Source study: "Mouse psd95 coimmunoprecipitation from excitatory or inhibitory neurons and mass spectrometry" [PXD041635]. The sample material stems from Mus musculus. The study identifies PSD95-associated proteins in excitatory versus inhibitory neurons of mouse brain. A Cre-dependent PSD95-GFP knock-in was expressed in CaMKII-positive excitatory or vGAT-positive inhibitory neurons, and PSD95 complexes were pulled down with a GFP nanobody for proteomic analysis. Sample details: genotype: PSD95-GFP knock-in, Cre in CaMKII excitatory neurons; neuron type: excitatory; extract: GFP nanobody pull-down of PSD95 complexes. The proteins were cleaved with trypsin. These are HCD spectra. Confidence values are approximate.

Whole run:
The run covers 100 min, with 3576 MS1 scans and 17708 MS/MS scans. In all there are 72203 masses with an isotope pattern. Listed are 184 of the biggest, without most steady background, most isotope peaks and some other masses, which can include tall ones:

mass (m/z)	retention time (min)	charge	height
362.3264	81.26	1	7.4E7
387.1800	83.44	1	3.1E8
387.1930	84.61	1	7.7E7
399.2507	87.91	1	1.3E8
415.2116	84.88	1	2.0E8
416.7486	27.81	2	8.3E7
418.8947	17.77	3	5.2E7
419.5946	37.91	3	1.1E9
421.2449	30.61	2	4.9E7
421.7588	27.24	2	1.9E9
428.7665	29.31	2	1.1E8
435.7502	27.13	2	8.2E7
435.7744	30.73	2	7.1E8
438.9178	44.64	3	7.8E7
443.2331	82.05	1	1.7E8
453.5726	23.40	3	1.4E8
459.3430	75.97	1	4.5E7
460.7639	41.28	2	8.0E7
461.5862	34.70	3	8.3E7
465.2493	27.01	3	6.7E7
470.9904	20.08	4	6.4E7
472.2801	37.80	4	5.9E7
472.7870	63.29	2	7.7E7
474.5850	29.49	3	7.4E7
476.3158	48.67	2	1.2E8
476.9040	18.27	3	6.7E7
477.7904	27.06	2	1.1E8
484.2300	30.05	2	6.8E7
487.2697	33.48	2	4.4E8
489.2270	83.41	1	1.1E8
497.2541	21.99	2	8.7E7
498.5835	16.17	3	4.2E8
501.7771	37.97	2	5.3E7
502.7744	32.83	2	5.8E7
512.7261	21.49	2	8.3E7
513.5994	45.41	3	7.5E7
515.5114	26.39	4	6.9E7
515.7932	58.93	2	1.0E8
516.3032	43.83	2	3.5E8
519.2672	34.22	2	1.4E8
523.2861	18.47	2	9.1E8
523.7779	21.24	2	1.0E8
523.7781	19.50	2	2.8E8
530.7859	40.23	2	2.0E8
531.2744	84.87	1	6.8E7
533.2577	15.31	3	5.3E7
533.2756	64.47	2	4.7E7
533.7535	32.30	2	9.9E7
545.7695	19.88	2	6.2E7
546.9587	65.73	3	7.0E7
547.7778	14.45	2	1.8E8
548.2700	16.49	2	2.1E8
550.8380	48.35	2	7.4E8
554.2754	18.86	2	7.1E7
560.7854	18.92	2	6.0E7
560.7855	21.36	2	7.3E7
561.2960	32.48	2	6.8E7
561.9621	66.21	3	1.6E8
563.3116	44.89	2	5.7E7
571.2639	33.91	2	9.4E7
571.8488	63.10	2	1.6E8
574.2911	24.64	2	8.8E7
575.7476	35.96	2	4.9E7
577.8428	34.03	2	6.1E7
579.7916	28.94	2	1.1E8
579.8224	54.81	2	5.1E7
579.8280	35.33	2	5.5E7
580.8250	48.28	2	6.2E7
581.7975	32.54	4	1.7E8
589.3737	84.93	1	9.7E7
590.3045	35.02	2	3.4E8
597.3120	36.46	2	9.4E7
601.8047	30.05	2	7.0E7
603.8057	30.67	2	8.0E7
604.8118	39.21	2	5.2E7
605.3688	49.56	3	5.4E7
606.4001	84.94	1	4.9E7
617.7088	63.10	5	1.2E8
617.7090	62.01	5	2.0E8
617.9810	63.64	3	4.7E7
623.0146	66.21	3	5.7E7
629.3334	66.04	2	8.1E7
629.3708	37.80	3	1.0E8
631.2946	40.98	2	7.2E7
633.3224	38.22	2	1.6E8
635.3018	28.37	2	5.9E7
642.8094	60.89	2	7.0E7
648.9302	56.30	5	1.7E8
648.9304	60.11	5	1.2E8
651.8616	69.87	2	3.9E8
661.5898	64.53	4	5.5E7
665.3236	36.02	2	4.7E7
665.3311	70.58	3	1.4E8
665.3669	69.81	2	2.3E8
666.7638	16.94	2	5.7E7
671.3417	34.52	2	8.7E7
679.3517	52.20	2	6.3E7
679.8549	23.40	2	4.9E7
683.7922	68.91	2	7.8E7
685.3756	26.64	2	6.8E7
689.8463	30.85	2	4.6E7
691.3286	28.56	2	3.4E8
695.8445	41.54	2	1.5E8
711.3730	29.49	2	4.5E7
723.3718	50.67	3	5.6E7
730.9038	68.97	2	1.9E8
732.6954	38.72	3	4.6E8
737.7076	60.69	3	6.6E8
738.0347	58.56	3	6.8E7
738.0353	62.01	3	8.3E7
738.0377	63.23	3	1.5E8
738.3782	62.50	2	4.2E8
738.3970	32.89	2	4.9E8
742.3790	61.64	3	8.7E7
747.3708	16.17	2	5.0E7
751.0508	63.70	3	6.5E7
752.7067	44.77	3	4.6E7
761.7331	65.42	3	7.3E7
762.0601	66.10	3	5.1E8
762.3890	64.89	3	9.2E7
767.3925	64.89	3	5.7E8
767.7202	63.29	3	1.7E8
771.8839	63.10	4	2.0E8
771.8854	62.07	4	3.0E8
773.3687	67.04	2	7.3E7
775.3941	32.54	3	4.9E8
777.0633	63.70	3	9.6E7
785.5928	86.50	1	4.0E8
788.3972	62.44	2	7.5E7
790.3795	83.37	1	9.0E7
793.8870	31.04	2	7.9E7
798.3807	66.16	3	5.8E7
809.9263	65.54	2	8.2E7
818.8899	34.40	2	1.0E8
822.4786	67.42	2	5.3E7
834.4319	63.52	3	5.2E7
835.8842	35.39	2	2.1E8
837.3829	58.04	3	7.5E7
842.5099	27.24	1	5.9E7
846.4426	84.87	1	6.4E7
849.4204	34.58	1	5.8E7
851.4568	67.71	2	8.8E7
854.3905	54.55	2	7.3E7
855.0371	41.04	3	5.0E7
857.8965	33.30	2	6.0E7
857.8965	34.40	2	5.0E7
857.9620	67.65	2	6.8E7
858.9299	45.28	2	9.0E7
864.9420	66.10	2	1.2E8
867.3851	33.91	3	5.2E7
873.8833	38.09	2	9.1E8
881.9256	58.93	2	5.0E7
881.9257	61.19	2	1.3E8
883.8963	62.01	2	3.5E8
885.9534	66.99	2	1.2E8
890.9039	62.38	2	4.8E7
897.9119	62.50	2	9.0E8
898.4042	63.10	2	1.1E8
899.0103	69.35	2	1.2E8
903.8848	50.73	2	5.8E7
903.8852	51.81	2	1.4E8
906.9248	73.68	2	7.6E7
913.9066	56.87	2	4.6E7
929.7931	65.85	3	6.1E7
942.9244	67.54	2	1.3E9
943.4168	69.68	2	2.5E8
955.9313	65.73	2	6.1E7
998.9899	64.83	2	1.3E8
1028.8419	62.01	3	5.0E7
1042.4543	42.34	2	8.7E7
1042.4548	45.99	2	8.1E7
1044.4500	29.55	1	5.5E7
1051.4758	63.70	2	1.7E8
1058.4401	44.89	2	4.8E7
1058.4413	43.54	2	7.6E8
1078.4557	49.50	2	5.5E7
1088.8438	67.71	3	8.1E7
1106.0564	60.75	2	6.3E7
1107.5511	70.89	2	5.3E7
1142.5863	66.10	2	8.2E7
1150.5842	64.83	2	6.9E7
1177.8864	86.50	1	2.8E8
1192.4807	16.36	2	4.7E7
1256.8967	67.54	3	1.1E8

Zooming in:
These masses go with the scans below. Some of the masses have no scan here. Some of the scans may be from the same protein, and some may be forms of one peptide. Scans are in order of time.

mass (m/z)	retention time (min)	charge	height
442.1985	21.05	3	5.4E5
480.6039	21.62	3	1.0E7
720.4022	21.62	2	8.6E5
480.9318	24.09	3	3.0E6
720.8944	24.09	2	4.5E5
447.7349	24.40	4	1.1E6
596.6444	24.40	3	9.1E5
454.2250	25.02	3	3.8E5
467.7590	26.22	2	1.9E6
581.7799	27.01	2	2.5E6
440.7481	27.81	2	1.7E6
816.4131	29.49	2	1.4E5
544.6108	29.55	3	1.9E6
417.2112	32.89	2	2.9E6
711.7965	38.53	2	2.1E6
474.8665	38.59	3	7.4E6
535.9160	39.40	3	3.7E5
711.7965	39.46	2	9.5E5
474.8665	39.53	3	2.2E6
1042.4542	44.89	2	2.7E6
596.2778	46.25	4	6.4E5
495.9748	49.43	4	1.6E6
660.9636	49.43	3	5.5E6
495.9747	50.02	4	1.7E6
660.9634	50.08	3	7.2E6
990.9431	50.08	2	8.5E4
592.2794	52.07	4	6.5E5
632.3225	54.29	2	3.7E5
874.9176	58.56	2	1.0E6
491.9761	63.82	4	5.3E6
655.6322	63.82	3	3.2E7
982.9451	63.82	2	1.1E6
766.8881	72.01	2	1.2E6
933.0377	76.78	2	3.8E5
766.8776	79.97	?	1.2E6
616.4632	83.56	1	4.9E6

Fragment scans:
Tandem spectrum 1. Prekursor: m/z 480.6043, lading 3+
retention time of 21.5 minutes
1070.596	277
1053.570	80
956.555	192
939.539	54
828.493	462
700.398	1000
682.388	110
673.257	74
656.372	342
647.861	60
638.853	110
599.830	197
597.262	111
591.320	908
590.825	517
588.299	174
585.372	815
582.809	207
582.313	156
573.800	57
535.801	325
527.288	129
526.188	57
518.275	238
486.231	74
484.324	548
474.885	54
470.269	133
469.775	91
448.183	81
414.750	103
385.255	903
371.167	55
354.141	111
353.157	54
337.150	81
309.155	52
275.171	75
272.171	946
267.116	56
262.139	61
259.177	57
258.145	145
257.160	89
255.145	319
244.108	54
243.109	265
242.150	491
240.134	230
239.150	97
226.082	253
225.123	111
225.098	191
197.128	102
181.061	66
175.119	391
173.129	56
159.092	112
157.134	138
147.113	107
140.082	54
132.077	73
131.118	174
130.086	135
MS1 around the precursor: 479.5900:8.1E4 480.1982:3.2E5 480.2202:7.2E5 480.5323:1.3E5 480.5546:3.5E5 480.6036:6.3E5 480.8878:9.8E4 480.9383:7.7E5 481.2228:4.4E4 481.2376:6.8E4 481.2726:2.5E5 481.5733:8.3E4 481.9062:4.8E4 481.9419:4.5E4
Matches:
#1 GALQNQKDTVLPR - very strong, 99%
Source protein: Glutamate receptor ionotropic, NMDA 1 (Grin1, P35438)
Peaks accounted for: y1+ at 175.12, b3+ at 242.15, int(QN) at 243.11, y2-NH3+ at 255.15, int(QK) at 257.16, y2+ at 272.17, int(QNQ) at 371.17, y3+ at 385.26, y7++ at 414.75, y8-H2O++ at 469.78, y8-NH3++ at 470.27, y4+ at 484.32, int(NQKD) at 486.23, y9-NH3++ at 527.29, y9++ at 535.80, y5+ at 585.37, y10-H2O++ at 590.83, y10-NH3++ at 591.32, y10++ at 599.83, y11-NH3++ at 647.86, y11++ at 656.37, y6-H2O+ at 682.39, y6+ at 700.40, y7+ at 828.49, y8+ at 956.56, y9-NH3+ at 1053.57, y9+ at 1070.60

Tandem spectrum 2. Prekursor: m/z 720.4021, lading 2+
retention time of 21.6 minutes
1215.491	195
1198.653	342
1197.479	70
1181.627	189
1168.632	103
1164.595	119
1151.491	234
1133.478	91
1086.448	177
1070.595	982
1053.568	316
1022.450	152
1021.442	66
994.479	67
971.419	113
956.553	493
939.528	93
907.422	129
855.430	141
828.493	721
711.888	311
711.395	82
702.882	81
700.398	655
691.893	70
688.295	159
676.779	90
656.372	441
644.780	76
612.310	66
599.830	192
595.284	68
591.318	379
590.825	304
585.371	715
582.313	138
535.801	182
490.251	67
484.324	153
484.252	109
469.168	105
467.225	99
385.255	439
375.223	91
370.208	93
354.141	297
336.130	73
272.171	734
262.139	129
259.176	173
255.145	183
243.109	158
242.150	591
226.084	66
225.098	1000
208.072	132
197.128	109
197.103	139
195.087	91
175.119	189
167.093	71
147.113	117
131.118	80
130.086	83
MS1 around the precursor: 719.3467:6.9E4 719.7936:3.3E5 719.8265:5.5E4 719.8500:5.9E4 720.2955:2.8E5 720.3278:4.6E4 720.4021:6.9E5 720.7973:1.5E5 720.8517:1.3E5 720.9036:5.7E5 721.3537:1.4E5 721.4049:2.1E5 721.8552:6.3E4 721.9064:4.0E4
Same neutral mass as scan 1, in a different charge state and at about the same time. Recurring here: that scan's y5+, y6+, y7+, y8+, y9+, y9++, y10++ and y11++.
Matches:
#1 GALQNQKDTVLPR - very strong, 99%
Source protein: Glutamate receptor ionotropic, NMDA 1 (Grin1, P35438)
Peaks accounted for: y1+ at 175.12, b3+ at 242.15, int(QN) at 243.11, y2-NH3+ at 255.15, y2+ at 272.17, b4+ at 370.21, y3+ at 385.26, b5-NH3+ at 467.23, b5+ at 484.25, y4+ at 484.32, y9++ at 535.80, y5+ at 585.37, y10-H2O++ at 590.83, y10-NH3++ at 591.32, b6-NH3+ at 595.28, y10++ at 599.83, b6+ at 612.31, y11++ at 656.37, y12++ at 691.89, y6+ at 700.40, precursor-H2O++ at 711.40, precursor-NH3++ at 711.89, y7+ at 828.49, b8+ at 855.43, y8-NH3+ at 939.53, y8+ at 956.55, y9-NH3+ at 1053.57, y9+ at 1070.60, b11+ at 1168.63, y10-NH3+ at 1181.63, y10+ at 1198.65

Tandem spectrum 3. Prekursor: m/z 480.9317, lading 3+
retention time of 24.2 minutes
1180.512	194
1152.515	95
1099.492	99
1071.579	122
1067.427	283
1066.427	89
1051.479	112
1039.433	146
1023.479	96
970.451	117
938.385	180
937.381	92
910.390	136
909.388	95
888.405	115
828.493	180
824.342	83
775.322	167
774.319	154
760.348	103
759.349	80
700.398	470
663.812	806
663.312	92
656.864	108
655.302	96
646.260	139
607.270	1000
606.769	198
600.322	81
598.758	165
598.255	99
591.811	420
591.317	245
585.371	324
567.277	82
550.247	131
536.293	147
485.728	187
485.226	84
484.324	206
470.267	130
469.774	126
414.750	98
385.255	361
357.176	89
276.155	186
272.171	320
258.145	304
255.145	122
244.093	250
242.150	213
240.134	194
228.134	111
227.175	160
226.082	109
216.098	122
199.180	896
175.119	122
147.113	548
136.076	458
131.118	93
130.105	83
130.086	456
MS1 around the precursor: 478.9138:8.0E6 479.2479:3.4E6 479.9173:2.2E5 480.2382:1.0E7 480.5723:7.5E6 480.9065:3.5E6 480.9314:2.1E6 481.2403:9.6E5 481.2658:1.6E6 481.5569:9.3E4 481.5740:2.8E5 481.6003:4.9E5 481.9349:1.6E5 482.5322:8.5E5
Relative to scan 1, this peptide measures about 0.98 Da heavier. Recurring here: scan 1's y1+, y2+, y3+, y4+, y5+, y6+, y7+ and y7++. Shifted by that mass, divided by the ion's charge: scan 1's y9+ to 1071.58, y9++ to 536.29, y10++ to 600.32, y11++ to 656.86.
Matches:
#1 GALQN(+0.98)QKDTVLPR - strong, 90%
#2 GALQNQ(+0.98)KDTVLPR - very weak, 10%
Same sequence; the site is what is uncertain.
Source protein: Glutamate receptor ionotropic, NMDA 1 (Grin1, P35438)
Fragments explained for the first candidate: y1+ at 175.12, b3+ at 242.15, y2-NH3+ at 255.15, y2+ at 272.17, int(LQN(+0.98)) at 357.18, y3+ at 385.26, y7++ at 414.75, y8-H2O++ at 469.77, y8-NH3++ at 470.27, y4+ at 484.32, y9++ at 536.29, y5+ at 585.37, y10-H2O++ at 591.32, y10-NH3++ at 591.81, y10++ at 600.32, y11++ at 656.86, y6+ at 700.40, y7+ at 828.49, y9+ at 1071.58

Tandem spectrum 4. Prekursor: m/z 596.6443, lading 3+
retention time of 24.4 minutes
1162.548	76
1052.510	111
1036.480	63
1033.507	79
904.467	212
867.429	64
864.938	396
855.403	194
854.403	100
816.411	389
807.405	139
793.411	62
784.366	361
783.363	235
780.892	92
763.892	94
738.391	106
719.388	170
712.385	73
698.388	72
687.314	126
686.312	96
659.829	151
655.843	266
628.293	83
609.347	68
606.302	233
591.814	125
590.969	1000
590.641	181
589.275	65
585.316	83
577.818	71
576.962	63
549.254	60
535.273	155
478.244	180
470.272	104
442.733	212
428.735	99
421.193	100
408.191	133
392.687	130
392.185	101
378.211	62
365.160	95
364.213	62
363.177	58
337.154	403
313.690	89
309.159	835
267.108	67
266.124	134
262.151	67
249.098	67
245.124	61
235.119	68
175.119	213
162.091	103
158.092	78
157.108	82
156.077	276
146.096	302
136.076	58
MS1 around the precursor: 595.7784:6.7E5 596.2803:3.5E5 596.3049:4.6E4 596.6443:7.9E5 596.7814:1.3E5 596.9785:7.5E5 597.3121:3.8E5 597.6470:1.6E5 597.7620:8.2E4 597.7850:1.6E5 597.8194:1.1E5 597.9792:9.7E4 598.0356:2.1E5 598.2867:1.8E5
Matches:
#1 RAIEREEGQLQLCSR - very strong, 99%
Source protein: Glutamate receptor ionotropic, NMDA 1 (Grin1, P35438)
Peaks accounted for: y1-H2O+ at 157.11, y1-NH3+ at 158.09, y1+ at 175.12, y2-NH3+ at 245.12, y2+ at 262.15, b5++ at 313.69, y3+ at 365.16, b6++ at 378.21, b7++ at 442.73, b4+ at 470.27, y4+ at 478.24, b9++ at 535.27, y5-NH3+ at 589.28, precursor-H2O+++ at 590.64, precursor-NH3+++ at 590.97, b10++ at 591.81, y5+ at 606.30, b5-NH3+ at 609.35, b11++ at 655.84, y11++ at 659.83, b12++ at 712.39, y6+ at 719.39, b6-NH3+ at 738.39, b13++ at 763.89, y13++ at 780.89, b14++ at 807.41, y14++ at 816.41, b7-NH3+ at 867.43, y8+ at 904.47, y9+ at 1033.51, b9-NH3+ at 1052.51, y10+ at 1162.55

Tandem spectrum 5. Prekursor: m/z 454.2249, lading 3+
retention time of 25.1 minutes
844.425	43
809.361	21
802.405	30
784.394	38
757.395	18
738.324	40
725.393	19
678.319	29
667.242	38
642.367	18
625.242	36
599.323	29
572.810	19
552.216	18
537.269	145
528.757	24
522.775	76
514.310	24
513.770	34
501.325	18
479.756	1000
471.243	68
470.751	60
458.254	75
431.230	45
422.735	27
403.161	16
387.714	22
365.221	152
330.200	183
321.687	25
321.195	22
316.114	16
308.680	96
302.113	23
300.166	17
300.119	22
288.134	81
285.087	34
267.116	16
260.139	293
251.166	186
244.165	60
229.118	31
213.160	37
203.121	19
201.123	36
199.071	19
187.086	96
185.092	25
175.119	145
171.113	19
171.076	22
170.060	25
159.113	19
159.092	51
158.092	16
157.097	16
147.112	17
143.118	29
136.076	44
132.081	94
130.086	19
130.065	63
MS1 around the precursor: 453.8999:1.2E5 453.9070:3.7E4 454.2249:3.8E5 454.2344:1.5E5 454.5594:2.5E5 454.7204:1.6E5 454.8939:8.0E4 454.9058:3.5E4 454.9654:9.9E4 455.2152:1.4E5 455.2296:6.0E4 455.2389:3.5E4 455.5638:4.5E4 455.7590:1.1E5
Matches:
#1 TWDPSDQSLRR - very strong, 99%
Source protein: Protein shisa-9 (Shisa9, Q9CZN4)
Peaks accounted for: int(PS-CO) at 157.10, y1-NH3+ at 158.09, imm W at 159.09, y1+ at 175.12, int(PS) at 185.09, int(SL) at 201.12, a2+ at 260.14, b2+ at 288.13, int(DPS) at 300.12, int(WD) at 302.11, y5-H2O++ at 321.20, y5-NH3++ at 321.69, y5++ at 330.20, y6++ at 387.71, b3+ at 403.16, y7++ at 431.23, y8-H2O++ at 470.75, y8-NH3++ at 471.24, y8++ at 479.76, y4-NH3+ at 514.31, y9-NH3++ at 528.76, y9++ at 537.27, y5-NH3+ at 642.37, y6-NH3+ at 757.40, y7-NH3+ at 844.43

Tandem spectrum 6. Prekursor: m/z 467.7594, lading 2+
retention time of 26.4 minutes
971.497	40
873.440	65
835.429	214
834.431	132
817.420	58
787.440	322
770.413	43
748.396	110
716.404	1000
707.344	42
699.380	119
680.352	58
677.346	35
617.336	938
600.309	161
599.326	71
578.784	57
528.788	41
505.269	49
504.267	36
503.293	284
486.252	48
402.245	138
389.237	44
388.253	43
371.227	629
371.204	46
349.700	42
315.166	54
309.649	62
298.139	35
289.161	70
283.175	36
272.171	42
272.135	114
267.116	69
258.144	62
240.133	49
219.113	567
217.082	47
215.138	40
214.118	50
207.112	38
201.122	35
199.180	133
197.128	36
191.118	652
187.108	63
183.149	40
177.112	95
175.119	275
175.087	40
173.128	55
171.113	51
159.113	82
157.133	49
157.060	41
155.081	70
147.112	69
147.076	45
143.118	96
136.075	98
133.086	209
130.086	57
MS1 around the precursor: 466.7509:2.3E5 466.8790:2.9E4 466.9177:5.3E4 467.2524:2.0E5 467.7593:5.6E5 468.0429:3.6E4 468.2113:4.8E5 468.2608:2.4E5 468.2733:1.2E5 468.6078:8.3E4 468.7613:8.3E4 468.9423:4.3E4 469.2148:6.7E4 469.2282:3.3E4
Matches:
#1 FAVNTINR - very strong, 99%
Source protein: Glutamate receptor ionotropic, kainate 2 (Grik2, P39087)
Peaks accounted for: int(AV-CO) at 143.12, int(AV) at 171.11, y1+ at 175.12, a2+ at 191.12, int(TI-H2O) at 197.13, int(VN) at 214.12, int(TI) at 215.14, b2+ at 219.11, y2-NH3+ at 272.14, y2+ at 289.16, int(VNT) at 315.17, y6-H2O++ at 349.70, y3+ at 402.25, y4+ at 503.29, y5-H2O+ at 599.33, y5-NH3+ at 600.31, y5+ at 617.34, y6-NH3+ at 699.38, y6+ at 716.40, y7-NH3+ at 770.41, y7+ at 787.44

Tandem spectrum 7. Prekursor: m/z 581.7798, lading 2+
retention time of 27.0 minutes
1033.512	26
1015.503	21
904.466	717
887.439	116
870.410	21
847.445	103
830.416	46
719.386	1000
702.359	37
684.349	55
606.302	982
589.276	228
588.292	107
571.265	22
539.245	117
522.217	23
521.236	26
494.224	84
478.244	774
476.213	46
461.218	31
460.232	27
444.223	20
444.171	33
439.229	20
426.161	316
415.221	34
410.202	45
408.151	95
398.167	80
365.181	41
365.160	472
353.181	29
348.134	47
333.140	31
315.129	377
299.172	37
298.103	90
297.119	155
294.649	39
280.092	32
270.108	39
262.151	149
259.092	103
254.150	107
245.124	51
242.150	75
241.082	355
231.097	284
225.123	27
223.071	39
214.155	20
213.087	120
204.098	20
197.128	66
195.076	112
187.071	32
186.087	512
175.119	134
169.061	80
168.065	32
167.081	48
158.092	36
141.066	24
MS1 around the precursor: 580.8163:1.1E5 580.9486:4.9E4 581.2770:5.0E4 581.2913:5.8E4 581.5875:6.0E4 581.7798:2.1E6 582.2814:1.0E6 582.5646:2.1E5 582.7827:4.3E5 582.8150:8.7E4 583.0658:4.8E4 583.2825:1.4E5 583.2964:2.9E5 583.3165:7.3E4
Compared with scan 4, the neutral mass is about 625.37 Da lighter. Recurring here: that scan's y1+, y2+, y3+, y4+, y5+, y6+, y8+ and y9+.
Matches:
#1 EEGQLQLCSR - very strong, 99%
Source protein: Glutamate receptor ionotropic, NMDA 1 (Grin1, P35438)
Peaks accounted for: y1-NH3+ at 158.09, int(EG-H2O) at 169.06, y1+ at 175.12, int(GQ) at 186.09, int(EG) at 187.07, int(QL-CO) at 214.16, a2+ at 231.10, b2-H2O+ at 241.08, int(QL) at 242.15, y2-NH3+ at 245.12, b2+ at 259.09, y2+ at 262.15, y5-H2O++ at 294.65, int(EGQ-H2O) at 297.12, b3-H2O+ at 298.10, int(GQL) at 299.17, int(EGQ) at 315.13, y3-NH3+ at 348.13, y3+ at 365.16, y7-H2O++ at 415.22, b4-H2O+ at 426.16, b4+ at 444.17, y8-NH3++ at 444.22, y4-H2O+ at 460.23, y4-NH3+ at 461.22, y4+ at 478.24, b5-H2O+ at 539.25, y5-H2O+ at 588.29, y5-NH3+ at 589.28, y5+ at 606.30, y6-NH3+ at 702.36, y6+ at 719.39, y7-NH3+ at 830.42, y7+ at 847.45, y8-NH3+ at 887.44, y8+ at 904.47, y9-H2O+ at 1015.50, y9+ at 1033.51

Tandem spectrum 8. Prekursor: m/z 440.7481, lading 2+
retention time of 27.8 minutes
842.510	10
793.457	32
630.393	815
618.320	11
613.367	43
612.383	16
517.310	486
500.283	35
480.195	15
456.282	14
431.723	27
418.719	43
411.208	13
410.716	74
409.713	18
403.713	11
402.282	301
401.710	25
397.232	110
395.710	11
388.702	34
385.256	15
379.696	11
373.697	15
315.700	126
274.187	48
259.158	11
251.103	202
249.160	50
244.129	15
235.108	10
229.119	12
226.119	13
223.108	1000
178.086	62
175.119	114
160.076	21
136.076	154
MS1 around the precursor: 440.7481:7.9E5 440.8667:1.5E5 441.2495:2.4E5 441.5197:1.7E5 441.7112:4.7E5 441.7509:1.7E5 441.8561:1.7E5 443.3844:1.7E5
Matches: not identified

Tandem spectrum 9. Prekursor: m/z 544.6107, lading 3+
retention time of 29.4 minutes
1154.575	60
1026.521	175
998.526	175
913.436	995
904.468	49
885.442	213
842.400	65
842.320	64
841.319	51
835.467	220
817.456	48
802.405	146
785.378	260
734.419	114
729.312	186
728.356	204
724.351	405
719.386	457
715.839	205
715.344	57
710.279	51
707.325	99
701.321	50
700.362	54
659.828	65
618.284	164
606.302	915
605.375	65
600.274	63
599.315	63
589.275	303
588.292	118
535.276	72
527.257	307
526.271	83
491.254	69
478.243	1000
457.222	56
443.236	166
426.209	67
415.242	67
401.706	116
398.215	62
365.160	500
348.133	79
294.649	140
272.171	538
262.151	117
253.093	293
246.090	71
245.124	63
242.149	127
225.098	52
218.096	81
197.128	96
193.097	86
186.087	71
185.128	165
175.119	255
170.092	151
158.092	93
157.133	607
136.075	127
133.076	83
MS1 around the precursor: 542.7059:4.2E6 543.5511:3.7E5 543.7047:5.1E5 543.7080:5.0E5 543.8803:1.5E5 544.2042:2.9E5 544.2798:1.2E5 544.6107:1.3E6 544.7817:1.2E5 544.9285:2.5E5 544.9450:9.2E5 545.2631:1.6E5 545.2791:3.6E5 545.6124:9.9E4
Relative to scan 4, the neutral mass is about 156.10 Da lighter. The peaks in common include that scan's y1+, y2+, y3+, y4+, y5+, y6+, y8+ and y11++. Moved by the same mass, divided by the ion's charge: that scan's b9++ to 457.22 (b8++ here).
Matches:
#1 AIEREEGQLQLCSR - very strong, 99%
Source protein: Glutamate receptor ionotropic, NMDA 1 (Grin1, P35438)
Peaks accounted for: a2+ at 157.13, y1-NH3+ at 158.09, y1+ at 175.12, b2+ at 185.13, int(GQ) at 186.09, int(QL) at 242.15, y2-NH3+ at 245.12, y2+ at 262.15, y5-H2O++ at 294.65, y3-NH3+ at 348.13, y3+ at 365.16, b8++ at 457.22, y4+ at 478.24, y5-H2O+ at 588.29, y5-NH3+ at 589.28, b5+ at 599.32, y5+ at 606.30, y11++ at 659.83, a6+ at 700.36, y12-H2O++ at 715.34, y12-NH3++ at 715.84, y6+ at 719.39, y12++ at 724.35, b6+ at 728.36, b7+ at 785.38, a8+ at 885.44, y8+ at 904.47, b8+ at 913.44, a9+ at 998.53, b9+ at 1026.52, b10+ at 1154.58

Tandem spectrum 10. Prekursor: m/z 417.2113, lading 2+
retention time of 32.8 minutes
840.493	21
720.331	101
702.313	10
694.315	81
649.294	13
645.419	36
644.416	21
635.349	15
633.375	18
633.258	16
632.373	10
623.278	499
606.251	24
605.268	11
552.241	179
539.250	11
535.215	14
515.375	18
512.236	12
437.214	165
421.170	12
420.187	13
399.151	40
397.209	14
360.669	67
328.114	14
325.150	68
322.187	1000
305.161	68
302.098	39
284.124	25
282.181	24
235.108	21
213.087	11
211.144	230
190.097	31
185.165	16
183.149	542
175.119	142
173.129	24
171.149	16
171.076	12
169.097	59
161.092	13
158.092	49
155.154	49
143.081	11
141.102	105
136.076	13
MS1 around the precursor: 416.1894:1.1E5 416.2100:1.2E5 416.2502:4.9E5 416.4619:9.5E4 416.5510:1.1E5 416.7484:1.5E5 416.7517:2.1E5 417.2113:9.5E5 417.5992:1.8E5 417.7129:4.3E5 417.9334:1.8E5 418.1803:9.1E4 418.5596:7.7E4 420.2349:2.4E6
Matches:
#1 DPAEVFR - moderate, 75%
Source protein: DnaJ homolog subfamily B member 3 (Dnajb3, O35723), if the peptide is right
Peaks accounted for: y1-NH3+ at 158.09, y1+ at 175.12, b2+ at 213.09, b3+ at 284.12, y2-NH3+ at 305.16, y2+ at 322.19, int(PAEV) at 397.21, b5+ at 512.24

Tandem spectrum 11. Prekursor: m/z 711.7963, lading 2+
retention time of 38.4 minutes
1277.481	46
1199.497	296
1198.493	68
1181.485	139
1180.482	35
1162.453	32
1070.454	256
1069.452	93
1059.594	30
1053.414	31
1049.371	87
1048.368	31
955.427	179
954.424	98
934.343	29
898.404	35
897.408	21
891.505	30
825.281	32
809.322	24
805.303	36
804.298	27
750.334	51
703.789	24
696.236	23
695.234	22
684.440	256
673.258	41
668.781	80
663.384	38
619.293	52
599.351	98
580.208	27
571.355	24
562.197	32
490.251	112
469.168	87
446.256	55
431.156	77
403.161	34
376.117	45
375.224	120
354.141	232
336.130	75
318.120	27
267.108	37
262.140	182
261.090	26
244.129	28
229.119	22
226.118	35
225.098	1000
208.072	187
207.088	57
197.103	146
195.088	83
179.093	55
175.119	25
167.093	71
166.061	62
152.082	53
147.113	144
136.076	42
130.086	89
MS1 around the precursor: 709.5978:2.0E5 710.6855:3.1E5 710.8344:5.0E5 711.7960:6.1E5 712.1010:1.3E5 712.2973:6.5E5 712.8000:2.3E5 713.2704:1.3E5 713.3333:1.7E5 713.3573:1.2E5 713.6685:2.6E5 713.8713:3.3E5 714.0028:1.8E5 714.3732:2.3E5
Matches:
#1 SHEN(+0.98)GFMEDLDK - very strong, 99%
Source protein: Glutamate receptor ionotropic, NMDA 1 (Grin1, P35438)
Peaks accounted for: y1-NH3+ at 130.09, y1+ at 147.11, a2+ at 197.10, b2-H2O+ at 207.09, b2+ at 225.10, int(DL) at 229.12, y2-H2O+ at 244.13, int(ME) at 261.09, y2+ at 262.14, int(HE) at 267.11, b3-H2O+ at 336.13, b3+ at 354.14, y3+ at 375.22, int(MED) at 376.12, b4+ at 469.17, y4+ at 490.25, y5+ at 619.29, b6+ at 673.26, y6+ at 750.33, b7+ at 804.30, y7+ at 897.41, y8+ at 954.42, b9+ at 1048.37, y9+ at 1069.45, y10-H2O+ at 1180.48, y10+ at 1198.49

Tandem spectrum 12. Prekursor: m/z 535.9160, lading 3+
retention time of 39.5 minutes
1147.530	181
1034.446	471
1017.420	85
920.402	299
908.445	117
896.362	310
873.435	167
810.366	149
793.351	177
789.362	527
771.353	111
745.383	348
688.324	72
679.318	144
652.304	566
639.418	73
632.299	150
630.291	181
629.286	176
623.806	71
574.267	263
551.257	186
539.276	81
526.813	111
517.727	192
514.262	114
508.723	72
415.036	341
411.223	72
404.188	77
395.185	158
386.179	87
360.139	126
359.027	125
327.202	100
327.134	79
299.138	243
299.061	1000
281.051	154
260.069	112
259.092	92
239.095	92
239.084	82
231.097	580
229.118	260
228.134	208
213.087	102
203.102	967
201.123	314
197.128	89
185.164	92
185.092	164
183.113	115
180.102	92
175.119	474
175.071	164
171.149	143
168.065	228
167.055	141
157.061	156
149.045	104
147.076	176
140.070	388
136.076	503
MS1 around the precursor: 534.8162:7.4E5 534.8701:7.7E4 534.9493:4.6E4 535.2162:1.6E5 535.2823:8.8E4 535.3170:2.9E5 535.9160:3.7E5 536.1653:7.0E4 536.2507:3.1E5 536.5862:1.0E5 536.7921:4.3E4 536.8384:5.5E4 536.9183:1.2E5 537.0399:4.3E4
Matches:
#1 TEEVINMHTFNDR - very strong, 99%
Source protein: Glutamate receptor ionotropic, kainate 2 (Grik2, P39087)
Peaks accounted for: y1+ at 175.12, int(EV-CO) at 201.12, a2+ at 203.10, b2-H2O+ at 213.09, int(IN) at 228.13, int(EV) at 229.12, b2+ at 231.10, int(EE) at 259.09, int(VIN) at 327.20, b3+ at 360.14, y3-H2O+ at 386.18, y6++ at 395.19, y3+ at 404.19, y8-H2O++ at 508.72, y8++ at 517.73, y4+ at 551.26, y9++ at 574.27, y10++ at 623.81, y5+ at 652.30, y11-H2O++ at 679.32, y11++ at 688.32, y6-H2O+ at 771.35, y6+ at 789.36, y7+ at 920.40, y8-NH3+ at 1017.42, y8+ at 1034.45, y9+ at 1147.53

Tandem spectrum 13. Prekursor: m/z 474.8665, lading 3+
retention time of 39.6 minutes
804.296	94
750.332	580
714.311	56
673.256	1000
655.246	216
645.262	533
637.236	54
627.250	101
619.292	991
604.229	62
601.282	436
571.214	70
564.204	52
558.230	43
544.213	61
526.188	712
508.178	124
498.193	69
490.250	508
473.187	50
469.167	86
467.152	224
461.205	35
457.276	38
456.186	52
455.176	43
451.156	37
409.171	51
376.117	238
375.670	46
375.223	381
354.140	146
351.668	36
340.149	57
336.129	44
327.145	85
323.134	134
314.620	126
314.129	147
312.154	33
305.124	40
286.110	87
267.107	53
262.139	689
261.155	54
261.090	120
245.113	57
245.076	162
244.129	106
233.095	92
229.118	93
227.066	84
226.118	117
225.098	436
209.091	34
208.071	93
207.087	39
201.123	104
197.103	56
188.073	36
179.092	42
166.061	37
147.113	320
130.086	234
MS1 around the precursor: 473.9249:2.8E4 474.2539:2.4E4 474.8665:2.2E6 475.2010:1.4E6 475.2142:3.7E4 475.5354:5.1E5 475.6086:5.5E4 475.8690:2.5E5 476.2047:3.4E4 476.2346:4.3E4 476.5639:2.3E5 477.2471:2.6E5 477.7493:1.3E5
Same neutral mass as scan 11, in a different charge state. The peaks in common include that scan's b6+, b7+, y1+, y2+, y3+, y4+, y5+ and y6+.
Matches:
#1 SHEN(+0.98)GFMEDLDK - very strong, 99%
Source protein: Glutamate receptor ionotropic, NMDA 1 (Grin1, P35438)
Peaks accounted for: y1-NH3+ at 130.09, y1+ at 147.11, a2+ at 197.10, int(DL-CO) at 201.12, b2-H2O+ at 207.09, b2+ at 225.10, int(EN(+0.98)-H2O) at 227.07, int(DL) at 229.12, int(ME-CO) at 233.10, y2-H2O+ at 244.13, int(EN(+0.98)) at 245.08, y2-NH3+ at 245.11, int(ME) at 261.09, y2+ at 262.14, int(HE) at 267.11, b3-H2O+ at 336.13, b3+ at 354.14, y3+ at 375.22, y6++ at 375.67, int(MED) at 376.12, b4-H2O+ at 451.16, b4+ at 469.17, int(EDLD) at 473.19, y4+ at 490.25, a5+ at 498.19, b5-H2O+ at 508.18, b5+ at 526.19, y5-H2O+ at 601.28, y5+ at 619.29, a6+ at 645.26, b6-H2O+ at 655.25, b6+ at 673.26, y6+ at 750.33, b7+ at 804.30

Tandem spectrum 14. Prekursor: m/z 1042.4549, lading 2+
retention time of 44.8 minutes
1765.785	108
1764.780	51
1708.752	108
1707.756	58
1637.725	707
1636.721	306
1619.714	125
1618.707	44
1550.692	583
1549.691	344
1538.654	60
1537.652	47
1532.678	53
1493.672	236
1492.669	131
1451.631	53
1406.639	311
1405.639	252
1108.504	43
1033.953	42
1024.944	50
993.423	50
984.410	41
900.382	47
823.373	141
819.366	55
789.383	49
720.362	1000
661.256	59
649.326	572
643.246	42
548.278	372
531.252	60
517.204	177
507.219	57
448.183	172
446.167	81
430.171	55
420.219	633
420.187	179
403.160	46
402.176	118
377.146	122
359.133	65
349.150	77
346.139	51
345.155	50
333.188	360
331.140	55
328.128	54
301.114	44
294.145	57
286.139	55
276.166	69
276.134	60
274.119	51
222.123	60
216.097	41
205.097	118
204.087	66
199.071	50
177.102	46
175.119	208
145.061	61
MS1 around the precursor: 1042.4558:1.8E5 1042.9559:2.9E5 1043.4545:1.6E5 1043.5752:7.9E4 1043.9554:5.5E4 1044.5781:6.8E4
Matches: not identified

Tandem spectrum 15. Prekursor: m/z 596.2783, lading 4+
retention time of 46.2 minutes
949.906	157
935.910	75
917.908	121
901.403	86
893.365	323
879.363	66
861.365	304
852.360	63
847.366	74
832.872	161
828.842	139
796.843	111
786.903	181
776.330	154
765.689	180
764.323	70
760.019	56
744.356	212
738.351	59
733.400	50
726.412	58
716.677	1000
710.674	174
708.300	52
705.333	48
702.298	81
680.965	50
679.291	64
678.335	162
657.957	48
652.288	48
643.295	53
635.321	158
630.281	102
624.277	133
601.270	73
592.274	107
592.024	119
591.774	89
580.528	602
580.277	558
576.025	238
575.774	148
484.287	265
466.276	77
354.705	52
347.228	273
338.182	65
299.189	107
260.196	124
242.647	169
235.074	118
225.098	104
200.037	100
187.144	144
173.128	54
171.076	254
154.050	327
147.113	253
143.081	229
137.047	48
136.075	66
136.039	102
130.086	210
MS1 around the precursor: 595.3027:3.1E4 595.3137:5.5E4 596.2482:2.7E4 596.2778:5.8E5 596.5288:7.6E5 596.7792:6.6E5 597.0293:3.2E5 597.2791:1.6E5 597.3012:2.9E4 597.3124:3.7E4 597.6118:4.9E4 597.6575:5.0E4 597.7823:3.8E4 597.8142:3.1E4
Matches:
#1 SM(+15.99)DESRLDREYEEEIHSLK - very strong, 99%
Source protein: SynGAP alpha2 isoform (Syngap1, A0A2S1B6B8)
Peaks accounted for: y1-NH3+ at 130.09, imm Y at 136.08, y1+ at 147.11, b2-CH4SO+ at 171.08, int(HS) at 225.10, b2+ at 235.07, y4++ at 242.65, y2+ at 260.20, y5++ at 299.19, int(IHS) at 338.18, y3+ at 347.23, y6-H2O++ at 354.71, y4-H2O+ at 466.28, y4+ at 484.29, precursor-CH4SO++++ at 580.28, precursor-CH4SO++++ 13C at 580.53, precursor-H2O++++ at 591.77, precursor-NH3++++ at 592.02, precursor-NH3++++ 13C at 592.27, y15+++ at 635.32, y16+++ at 678.34, b16+++ at 679.29, b17+++ at 708.30, y17+++ at 716.68, y6+ at 726.41, b12++ at 764.32, y18+++ at 765.69, b13++ at 828.84, b14++ at 893.37, b15++ at 949.91

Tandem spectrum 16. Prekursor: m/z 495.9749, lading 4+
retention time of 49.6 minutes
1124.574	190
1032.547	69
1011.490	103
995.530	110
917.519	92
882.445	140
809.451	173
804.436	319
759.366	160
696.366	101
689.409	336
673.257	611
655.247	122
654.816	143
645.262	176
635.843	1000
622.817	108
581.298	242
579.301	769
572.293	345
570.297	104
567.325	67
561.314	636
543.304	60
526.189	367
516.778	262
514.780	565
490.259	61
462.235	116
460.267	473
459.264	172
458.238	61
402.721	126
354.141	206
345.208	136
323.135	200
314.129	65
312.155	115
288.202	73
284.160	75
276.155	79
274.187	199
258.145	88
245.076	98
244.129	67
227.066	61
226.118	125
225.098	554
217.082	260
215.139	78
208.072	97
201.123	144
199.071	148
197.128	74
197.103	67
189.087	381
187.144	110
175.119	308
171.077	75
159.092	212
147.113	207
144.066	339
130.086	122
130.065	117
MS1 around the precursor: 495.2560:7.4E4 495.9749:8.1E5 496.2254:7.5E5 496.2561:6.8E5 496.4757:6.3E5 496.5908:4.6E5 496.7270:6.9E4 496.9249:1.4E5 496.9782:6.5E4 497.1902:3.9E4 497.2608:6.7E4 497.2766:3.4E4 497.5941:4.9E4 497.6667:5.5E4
Compared with scan 11, this peptide measures about 558.29 Da heavier. Recurring here: that scan's b2+, b3+ and b6+.
Matches:
#1 SHEN(+0.98)GFM(+15.99)EDLDKTWVR - strong, 95%
Source protein: Glutamate receptor ionotropic, NMDA 1 (Grin1, P35438)
Peaks accounted for: imm W at 159.09, y1+ at 175.12, a2+ at 197.10, int(EN(+0.98)-CO) at 217.08, b2+ at 225.10, int(EN(+0.98)-H2O) at 227.07, int(DK) at 244.13, int(EN(+0.98)) at 245.08, y2+ at 274.19, y5++ at 345.21, b3+ at 354.14, y6++ at 402.72, y7++ at 459.26, y3+ at 460.27, y8++ at 516.78, b5+ at 526.19, y4-H2O+ at 543.30, y4+ at 561.31, y9-H2O++ at 572.29, y9++ at 581.30, y10-CH4SO++ at 622.82, a6+ at 645.26, y10++ at 654.82, b6-H2O+ at 655.25, b6+ at 673.26, y5+ at 689.41, y6+ at 804.44, y7+ at 917.52, y8+ at 1032.55

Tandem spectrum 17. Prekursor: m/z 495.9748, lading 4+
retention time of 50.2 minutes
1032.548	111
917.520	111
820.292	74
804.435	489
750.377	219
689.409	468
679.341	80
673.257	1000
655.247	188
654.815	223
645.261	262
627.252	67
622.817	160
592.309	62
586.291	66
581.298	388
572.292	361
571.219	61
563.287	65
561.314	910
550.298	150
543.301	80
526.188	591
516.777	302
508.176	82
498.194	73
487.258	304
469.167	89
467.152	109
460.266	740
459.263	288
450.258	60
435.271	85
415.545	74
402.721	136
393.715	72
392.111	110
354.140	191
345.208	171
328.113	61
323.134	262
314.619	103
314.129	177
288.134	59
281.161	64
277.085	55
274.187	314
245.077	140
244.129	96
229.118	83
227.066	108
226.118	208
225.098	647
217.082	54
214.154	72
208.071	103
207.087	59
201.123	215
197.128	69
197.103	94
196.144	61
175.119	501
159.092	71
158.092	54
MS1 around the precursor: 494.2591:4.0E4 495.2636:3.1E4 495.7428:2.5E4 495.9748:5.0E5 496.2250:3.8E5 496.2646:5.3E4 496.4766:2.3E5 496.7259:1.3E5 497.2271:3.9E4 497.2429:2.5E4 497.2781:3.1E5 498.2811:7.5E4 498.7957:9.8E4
The same precursor as scan 16. The peaks in common include that scan's y6+, y6++, y7+, y7++, y8+, y8++, y9++ and y10++.
Matches:
#1 SHEN(+0.98)GFM(+15.99)EDLDKTWVR - very strong, 99%
Source protein: Glutamate receptor ionotropic, NMDA 1 (Grin1, P35438)
Peaks accounted for: y1-NH3+ at 158.09, imm W at 159.09, y1+ at 175.12, a2+ at 197.10, int(DL-CO) at 201.12, b2-H2O+ at 207.09, int(EN(+0.98)-CO) at 217.08, b2+ at 225.10, int(EN(+0.98)-H2O) at 227.07, int(DL) at 229.12, int(DK) at 244.13, int(EN(+0.98)) at 245.08, y2+ at 274.19, int(M(+15.99)E) at 277.09, y4++ at 281.16, int(TW) at 288.13, y5++ at 345.21, b3+ at 354.14, int(M(+15.99)ED) at 392.11, y6-H2O++ at 393.72, y6++ at 402.72, y7-H2O++ at 450.26, y7++ at 459.26, y3+ at 460.27, b4+ at 469.17, a5+ at 498.19, b5-H2O+ at 508.18, y8++ at 516.78, b5+ at 526.19, y4-H2O+ at 543.30, y4+ at 561.31, y9-H2O++ at 572.29, y9++ at 581.30, y10-CH4SO++ at 622.82, a6+ at 645.26, y10++ at 654.82, b6-H2O+ at 655.25, b6+ at 673.26, y5+ at 689.41, y6+ at 804.44, b7+ at 820.29, y7+ at 917.52, y8+ at 1032.55

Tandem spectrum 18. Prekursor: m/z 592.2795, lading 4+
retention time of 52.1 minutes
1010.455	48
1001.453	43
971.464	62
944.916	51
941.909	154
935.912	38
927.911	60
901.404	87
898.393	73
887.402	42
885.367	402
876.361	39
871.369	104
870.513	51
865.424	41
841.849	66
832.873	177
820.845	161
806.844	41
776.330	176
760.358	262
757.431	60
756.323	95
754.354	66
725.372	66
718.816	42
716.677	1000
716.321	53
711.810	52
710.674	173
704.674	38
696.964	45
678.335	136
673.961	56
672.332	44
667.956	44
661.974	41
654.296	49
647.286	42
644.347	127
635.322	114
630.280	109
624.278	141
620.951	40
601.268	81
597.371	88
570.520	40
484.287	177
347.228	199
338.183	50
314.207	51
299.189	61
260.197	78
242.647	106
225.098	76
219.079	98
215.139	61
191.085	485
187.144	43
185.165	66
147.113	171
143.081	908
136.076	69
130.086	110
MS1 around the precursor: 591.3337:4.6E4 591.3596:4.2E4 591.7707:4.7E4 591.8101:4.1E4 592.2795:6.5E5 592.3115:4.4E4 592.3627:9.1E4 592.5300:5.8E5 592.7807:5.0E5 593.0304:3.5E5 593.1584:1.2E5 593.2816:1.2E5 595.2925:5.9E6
Compared with scan 15, this peptide measures about 16.00 Da lighter. Recurring here: scan 15's y2+, y3+, y4+, y4++, y5++, y15+++, y16+++ and y17+++. Moved by the same mass, divided by the ion's charge: scan 15's b2+ to 219.08, b12++ to 756.32, b13++ to 820.85, b14++ to 885.37, b15++ to 941.91.
Matches:
#1 SMDESRLDREYEEEIHSLK - very strong, 99%
Source protein: SynGAP alpha2 isoform (Syngap1, A0A2S1B6B8)
Peaks accounted for: y1-NH3+ at 130.09, imm Y at 136.08, y1+ at 147.11, a2+ at 191.09, b2+ at 219.08, int(HS) at 225.10, y4++ at 242.65, y2+ at 260.20, y5++ at 299.19, int(IHS) at 338.18, y3+ at 347.23, y4+ at 484.29, y18++++ at 570.52, y5+ at 597.37, b10-H2O++ at 601.27, y15+++ at 635.32, b16+++ at 673.96, y16+++ at 678.34, y17+++ at 716.68, b12++ at 756.32, y18+++ at 760.36, b13++ at 820.85, b14-H2O++ at 876.36, b14++ at 885.37, b15++ at 941.91

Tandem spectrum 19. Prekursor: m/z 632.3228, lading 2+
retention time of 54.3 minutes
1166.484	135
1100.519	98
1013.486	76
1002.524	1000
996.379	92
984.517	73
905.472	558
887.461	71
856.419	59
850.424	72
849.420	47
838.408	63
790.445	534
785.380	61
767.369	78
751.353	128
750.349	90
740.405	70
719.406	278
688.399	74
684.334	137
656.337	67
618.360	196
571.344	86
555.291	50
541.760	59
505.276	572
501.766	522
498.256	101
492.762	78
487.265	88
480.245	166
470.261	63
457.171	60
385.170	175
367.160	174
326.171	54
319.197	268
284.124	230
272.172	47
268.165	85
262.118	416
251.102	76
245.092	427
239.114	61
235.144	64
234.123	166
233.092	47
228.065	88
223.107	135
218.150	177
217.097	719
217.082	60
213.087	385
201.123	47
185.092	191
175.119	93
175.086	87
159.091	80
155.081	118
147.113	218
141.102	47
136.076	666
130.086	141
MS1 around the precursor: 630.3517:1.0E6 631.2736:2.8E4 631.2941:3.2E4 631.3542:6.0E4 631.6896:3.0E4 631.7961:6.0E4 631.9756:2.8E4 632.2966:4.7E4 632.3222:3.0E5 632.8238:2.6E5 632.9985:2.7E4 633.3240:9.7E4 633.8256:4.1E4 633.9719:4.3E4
Matches:
#1 FNPDATIWTAK - very strong, 99%
Source protein: SH3 and multiple ankyrin repeat domains protein 1 (Shank1, D3YZU1)
Peaks accounted for: y1-NH3+ at 130.09, y1+ at 147.11, imm W at 159.09, int(PD-CO) at 185.09, y2-NH3+ at 201.12, int(PD) at 213.09, y2+ at 218.15, a2+ at 234.12, b2-NH3+ at 245.09, b2+ at 262.12, int(PDA) at 284.12, y3+ at 319.20, int(PDAT) at 385.17, b4-NH3+ at 457.17, y4-H2O+ at 487.27, y9-H2O++ at 492.76, int(PDATI) at 498.26, y9++ at 501.77, y4+ at 505.28, y5+ at 618.36, int(PDATIW) at 684.33, y6+ at 719.41, y7+ at 790.45, y8-H2O+ at 887.46, y8+ at 905.47, y9-H2O+ at 984.52, y9+ at 1002.52

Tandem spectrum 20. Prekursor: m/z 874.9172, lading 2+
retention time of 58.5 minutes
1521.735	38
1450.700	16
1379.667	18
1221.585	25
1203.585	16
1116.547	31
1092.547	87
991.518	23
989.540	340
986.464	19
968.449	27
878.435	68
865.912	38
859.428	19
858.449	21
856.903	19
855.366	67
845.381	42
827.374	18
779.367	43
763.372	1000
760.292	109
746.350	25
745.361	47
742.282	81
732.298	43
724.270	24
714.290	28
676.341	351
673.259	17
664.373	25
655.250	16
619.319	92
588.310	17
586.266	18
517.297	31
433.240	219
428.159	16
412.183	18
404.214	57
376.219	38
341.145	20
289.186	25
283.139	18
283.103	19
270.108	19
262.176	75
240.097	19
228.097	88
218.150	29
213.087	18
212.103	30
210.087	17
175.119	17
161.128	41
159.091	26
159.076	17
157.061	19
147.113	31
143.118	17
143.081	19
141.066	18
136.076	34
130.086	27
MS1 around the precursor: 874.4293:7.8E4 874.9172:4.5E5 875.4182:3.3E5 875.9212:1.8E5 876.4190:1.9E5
Matches: unassigned

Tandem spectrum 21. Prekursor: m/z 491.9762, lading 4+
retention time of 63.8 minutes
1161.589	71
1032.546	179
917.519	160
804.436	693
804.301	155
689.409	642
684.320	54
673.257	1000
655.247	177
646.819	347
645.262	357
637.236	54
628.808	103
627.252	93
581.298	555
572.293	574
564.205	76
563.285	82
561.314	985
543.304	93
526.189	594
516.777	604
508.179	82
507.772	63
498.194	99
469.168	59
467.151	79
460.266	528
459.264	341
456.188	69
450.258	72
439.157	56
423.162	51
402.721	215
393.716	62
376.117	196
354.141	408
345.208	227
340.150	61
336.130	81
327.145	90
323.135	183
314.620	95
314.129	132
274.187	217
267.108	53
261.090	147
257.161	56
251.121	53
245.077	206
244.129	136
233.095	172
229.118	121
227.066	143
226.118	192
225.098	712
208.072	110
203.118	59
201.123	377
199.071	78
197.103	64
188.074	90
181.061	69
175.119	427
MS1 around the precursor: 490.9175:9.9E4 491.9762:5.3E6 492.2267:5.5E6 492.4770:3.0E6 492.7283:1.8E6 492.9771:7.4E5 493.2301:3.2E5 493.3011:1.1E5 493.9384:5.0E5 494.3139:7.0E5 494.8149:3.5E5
Relative to scan 17, this peptide measures about 15.99 Da lighter. Shared peaks include scan 17's y5++, y6+, y6++, y7+, y7++, y8+, y8++ and y9++. Moved by the same mass, divided by the ion's charge: that scan's b7+ to 804.30, y10++ to 646.82.
Matches:
#1 SHEN(+0.98)GFMEDLDKTWVR - very strong, 98%
Source protein: Glutamate receptor ionotropic, NMDA 1 (Grin1, P35438)
Peaks accounted for: y1+ at 175.12, a2+ at 197.10, int(DL-CO) at 201.12, b2+ at 225.10, int(EN(+0.98)-H2O) at 227.07, int(DL) at 229.12, int(ME-CO) at 233.10, int(DK) at 244.13, int(EN(+0.98)) at 245.08, y2-NH3+ at 257.16, int(ME) at 261.09, int(HE) at 267.11, y2+ at 274.19, b3-H2O+ at 336.13, y5++ at 345.21, b3+ at 354.14, int(MED) at 376.12, y6-H2O++ at 393.72, y6++ at 402.72, int(HEN(+0.98)G) at 439.16, y7-H2O++ at 450.26, y7++ at 459.26, y3+ at 460.27, b4+ at 469.17, a5+ at 498.19, y8-H2O++ at 507.77, b5-H2O+ at 508.18, y8++ at 516.78, b5+ at 526.19, y4-H2O+ at 543.30, y4+ at 561.31, y9-H2O++ at 572.29, y9++ at 581.30, a6+ at 645.26, y10++ at 646.82, b6-H2O+ at 655.25, b6+ at 673.26, y5+ at 689.41, b7+ at 804.30, y6+ at 804.44, y7+ at 917.52, y8+ at 1032.55, y9+ at 1161.59

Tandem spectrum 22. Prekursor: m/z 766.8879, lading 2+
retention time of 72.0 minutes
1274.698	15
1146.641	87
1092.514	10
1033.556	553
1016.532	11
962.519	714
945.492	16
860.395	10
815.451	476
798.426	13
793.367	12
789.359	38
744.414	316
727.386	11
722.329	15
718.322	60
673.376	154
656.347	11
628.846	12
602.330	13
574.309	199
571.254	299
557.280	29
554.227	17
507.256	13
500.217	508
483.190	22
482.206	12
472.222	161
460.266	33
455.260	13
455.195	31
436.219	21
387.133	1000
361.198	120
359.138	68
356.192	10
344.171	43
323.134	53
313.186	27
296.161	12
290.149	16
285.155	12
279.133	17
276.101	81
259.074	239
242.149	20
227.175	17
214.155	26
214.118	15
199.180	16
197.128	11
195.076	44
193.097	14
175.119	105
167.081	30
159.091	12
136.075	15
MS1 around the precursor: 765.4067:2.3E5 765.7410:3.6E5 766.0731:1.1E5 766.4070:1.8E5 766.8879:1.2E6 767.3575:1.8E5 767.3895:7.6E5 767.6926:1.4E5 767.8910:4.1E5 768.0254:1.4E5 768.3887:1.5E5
Matches:
#1 (-17.03)-QM(+15.99)QLAFAAVNVWR - very strong, 99%
Source protein: Glutamate receptor ionotropic, NMDA 1 (Grin1, P35438)
Peaks accounted for: imm W at 159.09, y1+ at 175.12, b2-CH4SO+ at 195.08, int(VN) at 214.12, int(QL-CO) at 214.16, int(QL) at 242.15, b2+ at 259.07, int(M(+15.99)Q) at 276.10, int(AVN) at 285.16, int(AFA) at 290.15, int(QLA) at 313.19, b3-CH4SO+ at 323.13, y2-NH3+ at 344.17, int(AAVN) at 356.19, a3+ at 359.14, y2+ at 361.20, b3+ at 387.13, b4-CH4SO+ at 436.22, y3+ at 460.27, a4+ at 472.22, b4-H2O+ at 482.21, b4-NH3+ at 483.19, b4+ at 500.22, b5-CH4SO+ at 507.26, b5-NH3+ at 554.23, y4-NH3+ at 557.28, b5+ at 571.25, y4+ at 574.31, y5-NH3+ at 656.35, y5+ at 673.38, b6+ at 718.32, y6-NH3+ at 727.39, y6+ at 744.41, b7+ at 789.36, y7-NH3+ at 798.43, y7+ at 815.45, b8+ at 860.40, y8-NH3+ at 945.49, y8+ at 962.52, y9-NH3+ at 1016.53, y9+ at 1033.56, y10+ at 1146.64, y11+ at 1274.70

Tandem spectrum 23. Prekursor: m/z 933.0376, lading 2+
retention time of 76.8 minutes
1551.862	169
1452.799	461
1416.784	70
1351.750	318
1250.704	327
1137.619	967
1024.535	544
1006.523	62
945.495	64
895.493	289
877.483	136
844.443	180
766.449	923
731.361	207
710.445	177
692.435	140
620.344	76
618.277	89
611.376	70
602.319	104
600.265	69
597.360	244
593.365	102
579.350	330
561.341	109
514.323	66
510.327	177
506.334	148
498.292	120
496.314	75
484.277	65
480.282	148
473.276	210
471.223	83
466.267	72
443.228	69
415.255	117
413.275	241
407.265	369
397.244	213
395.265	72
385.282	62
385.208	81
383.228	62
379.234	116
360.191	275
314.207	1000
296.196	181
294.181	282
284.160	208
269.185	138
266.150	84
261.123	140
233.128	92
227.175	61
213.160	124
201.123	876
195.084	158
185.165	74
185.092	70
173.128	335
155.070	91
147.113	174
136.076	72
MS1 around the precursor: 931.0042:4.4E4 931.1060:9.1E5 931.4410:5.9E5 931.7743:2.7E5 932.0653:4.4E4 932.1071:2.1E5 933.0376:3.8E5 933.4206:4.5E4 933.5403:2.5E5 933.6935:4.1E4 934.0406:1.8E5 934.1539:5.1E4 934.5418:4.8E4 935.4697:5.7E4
Matches:
#1 SLIVTTILEEPYVLFK - very strong, 99%
Source protein: Glutamate receptor ionotropic, kainate 2 (Grik2, P39087)
Peaks accounted for: imm Y at 136.08, y1+ at 147.11, a2+ at 173.13, int(IV-CO) at 185.17, b2+ at 201.12, int(IV) at 213.16, int(LI) at 227.18, int(PY-CO) at 233.13, int(PY) at 261.12, y2+ at 294.18, b3-H2O+ at 296.20, b3+ at 314.21, int(PYV) at 360.19, a4+ at 385.28, b4-H2O+ at 395.27, y3+ at 407.27, b4+ at 413.28, int(IVTT) at 415.26, int(PYVL) at 473.28, b5-H2O+ at 496.31, y4+ at 506.33, b5+ at 514.32, b6-H2O+ at 597.36, int(PYVLF) at 620.34, b7-H2O+ at 710.45, y6+ at 766.45, y7-H2O+ at 877.48, y7+ at 895.49, y8-H2O+ at 1006.52, y8+ at 1024.54, y9+ at 1137.62, y10+ at 1250.70, y11+ at 1351.75, y12+ at 1452.80, y13+ at 1551.86

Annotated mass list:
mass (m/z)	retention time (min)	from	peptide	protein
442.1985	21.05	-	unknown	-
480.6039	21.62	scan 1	GALQNQKDTVLPR	Grin1
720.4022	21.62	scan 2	GALQNQKDTVLPR	Grin1
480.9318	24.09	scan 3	GALQN(+0.98)QKDTVLPR (site uncertain)	Grin1
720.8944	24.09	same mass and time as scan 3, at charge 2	GALQN(+0.98)QKDTVLPR (site uncertain)	Grin1
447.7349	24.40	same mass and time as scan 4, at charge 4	RAIEREEGQLQLCSR	Grin1
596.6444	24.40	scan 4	RAIEREEGQLQLCSR	Grin1
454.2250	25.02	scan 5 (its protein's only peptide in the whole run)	TWDPSDQSLRR	Shisa9 (rests on one peptide)
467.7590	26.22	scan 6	FAVNTINR	Grik2
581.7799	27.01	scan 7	EEGQLQLCSR	Grin1
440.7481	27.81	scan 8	unknown	-
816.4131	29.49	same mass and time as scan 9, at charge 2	AIEREEGQLQLCSR	Grin1
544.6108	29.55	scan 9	AIEREEGQLQLCSR	Grin1
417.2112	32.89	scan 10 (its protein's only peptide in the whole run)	DPAEVFR (uncertain)	Dnajb3, if the peptide is right (rests on one peptide)
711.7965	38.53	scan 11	SHEN(+0.98)GFMEDLDK	Grin1
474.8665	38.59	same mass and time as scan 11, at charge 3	SHEN(+0.98)GFMEDLDK	Grin1
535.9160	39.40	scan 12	TEEVINMHTFNDR	Grik2
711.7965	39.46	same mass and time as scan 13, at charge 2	SHEN(+0.98)GFMEDLDK	Grin1
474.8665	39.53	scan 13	SHEN(+0.98)GFMEDLDK	Grin1
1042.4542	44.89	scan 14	unknown	-
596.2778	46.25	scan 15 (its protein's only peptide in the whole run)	SM(+15.99)DESRLDREYEEEIHSLK	Syngap1 (rests on one peptide)
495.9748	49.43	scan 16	SHEN(+0.98)GFM(+15.99)EDLDKTWVR	Grin1
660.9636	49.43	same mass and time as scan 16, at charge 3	SHEN(+0.98)GFM(+15.99)EDLDKTWVR	Grin1
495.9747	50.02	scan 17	SHEN(+0.98)GFM(+15.99)EDLDKTWVR	Grin1
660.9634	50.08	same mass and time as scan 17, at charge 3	SHEN(+0.98)GFM(+15.99)EDLDKTWVR	Grin1
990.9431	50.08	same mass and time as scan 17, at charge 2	SHEN(+0.98)GFM(+15.99)EDLDKTWVR	Grin1
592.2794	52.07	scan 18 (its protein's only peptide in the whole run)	SMDESRLDREYEEEIHSLK	Syngap1 (rests on one peptide)
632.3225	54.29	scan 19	FNPDATIWTAK	Shank1
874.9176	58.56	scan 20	unknown	-
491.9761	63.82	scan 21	SHEN(+0.98)GFMEDLDKTWVR	Grin1
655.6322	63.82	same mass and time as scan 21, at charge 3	SHEN(+0.98)GFMEDLDKTWVR	Grin1
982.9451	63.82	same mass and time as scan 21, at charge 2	SHEN(+0.98)GFMEDLDKTWVR	Grin1
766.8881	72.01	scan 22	(-17.03)-QM(+15.99)QLAFAAVNVWR	Grin1
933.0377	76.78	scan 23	SLIVTTILEEPYVLFK	Grik2
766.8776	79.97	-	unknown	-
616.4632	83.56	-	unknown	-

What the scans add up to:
- Scans 1, 2, 3, 4, 7, 9, 11, 13, 16, 17, 21 and 22: 7 peptides of Glutamate receptor ionotropic, NMDA 1 (Grin1, P35438). These scans cover residues 779-794, 847-859 and 907-934 of its 938 residues.
- Scans 6, 12 and 23: 3 peptides of Glutamate receptor ionotropic, kainate 2 (Grik2, P39087). These scans cover residues 59-66, 432-447 and 887-899 of its 908 residues.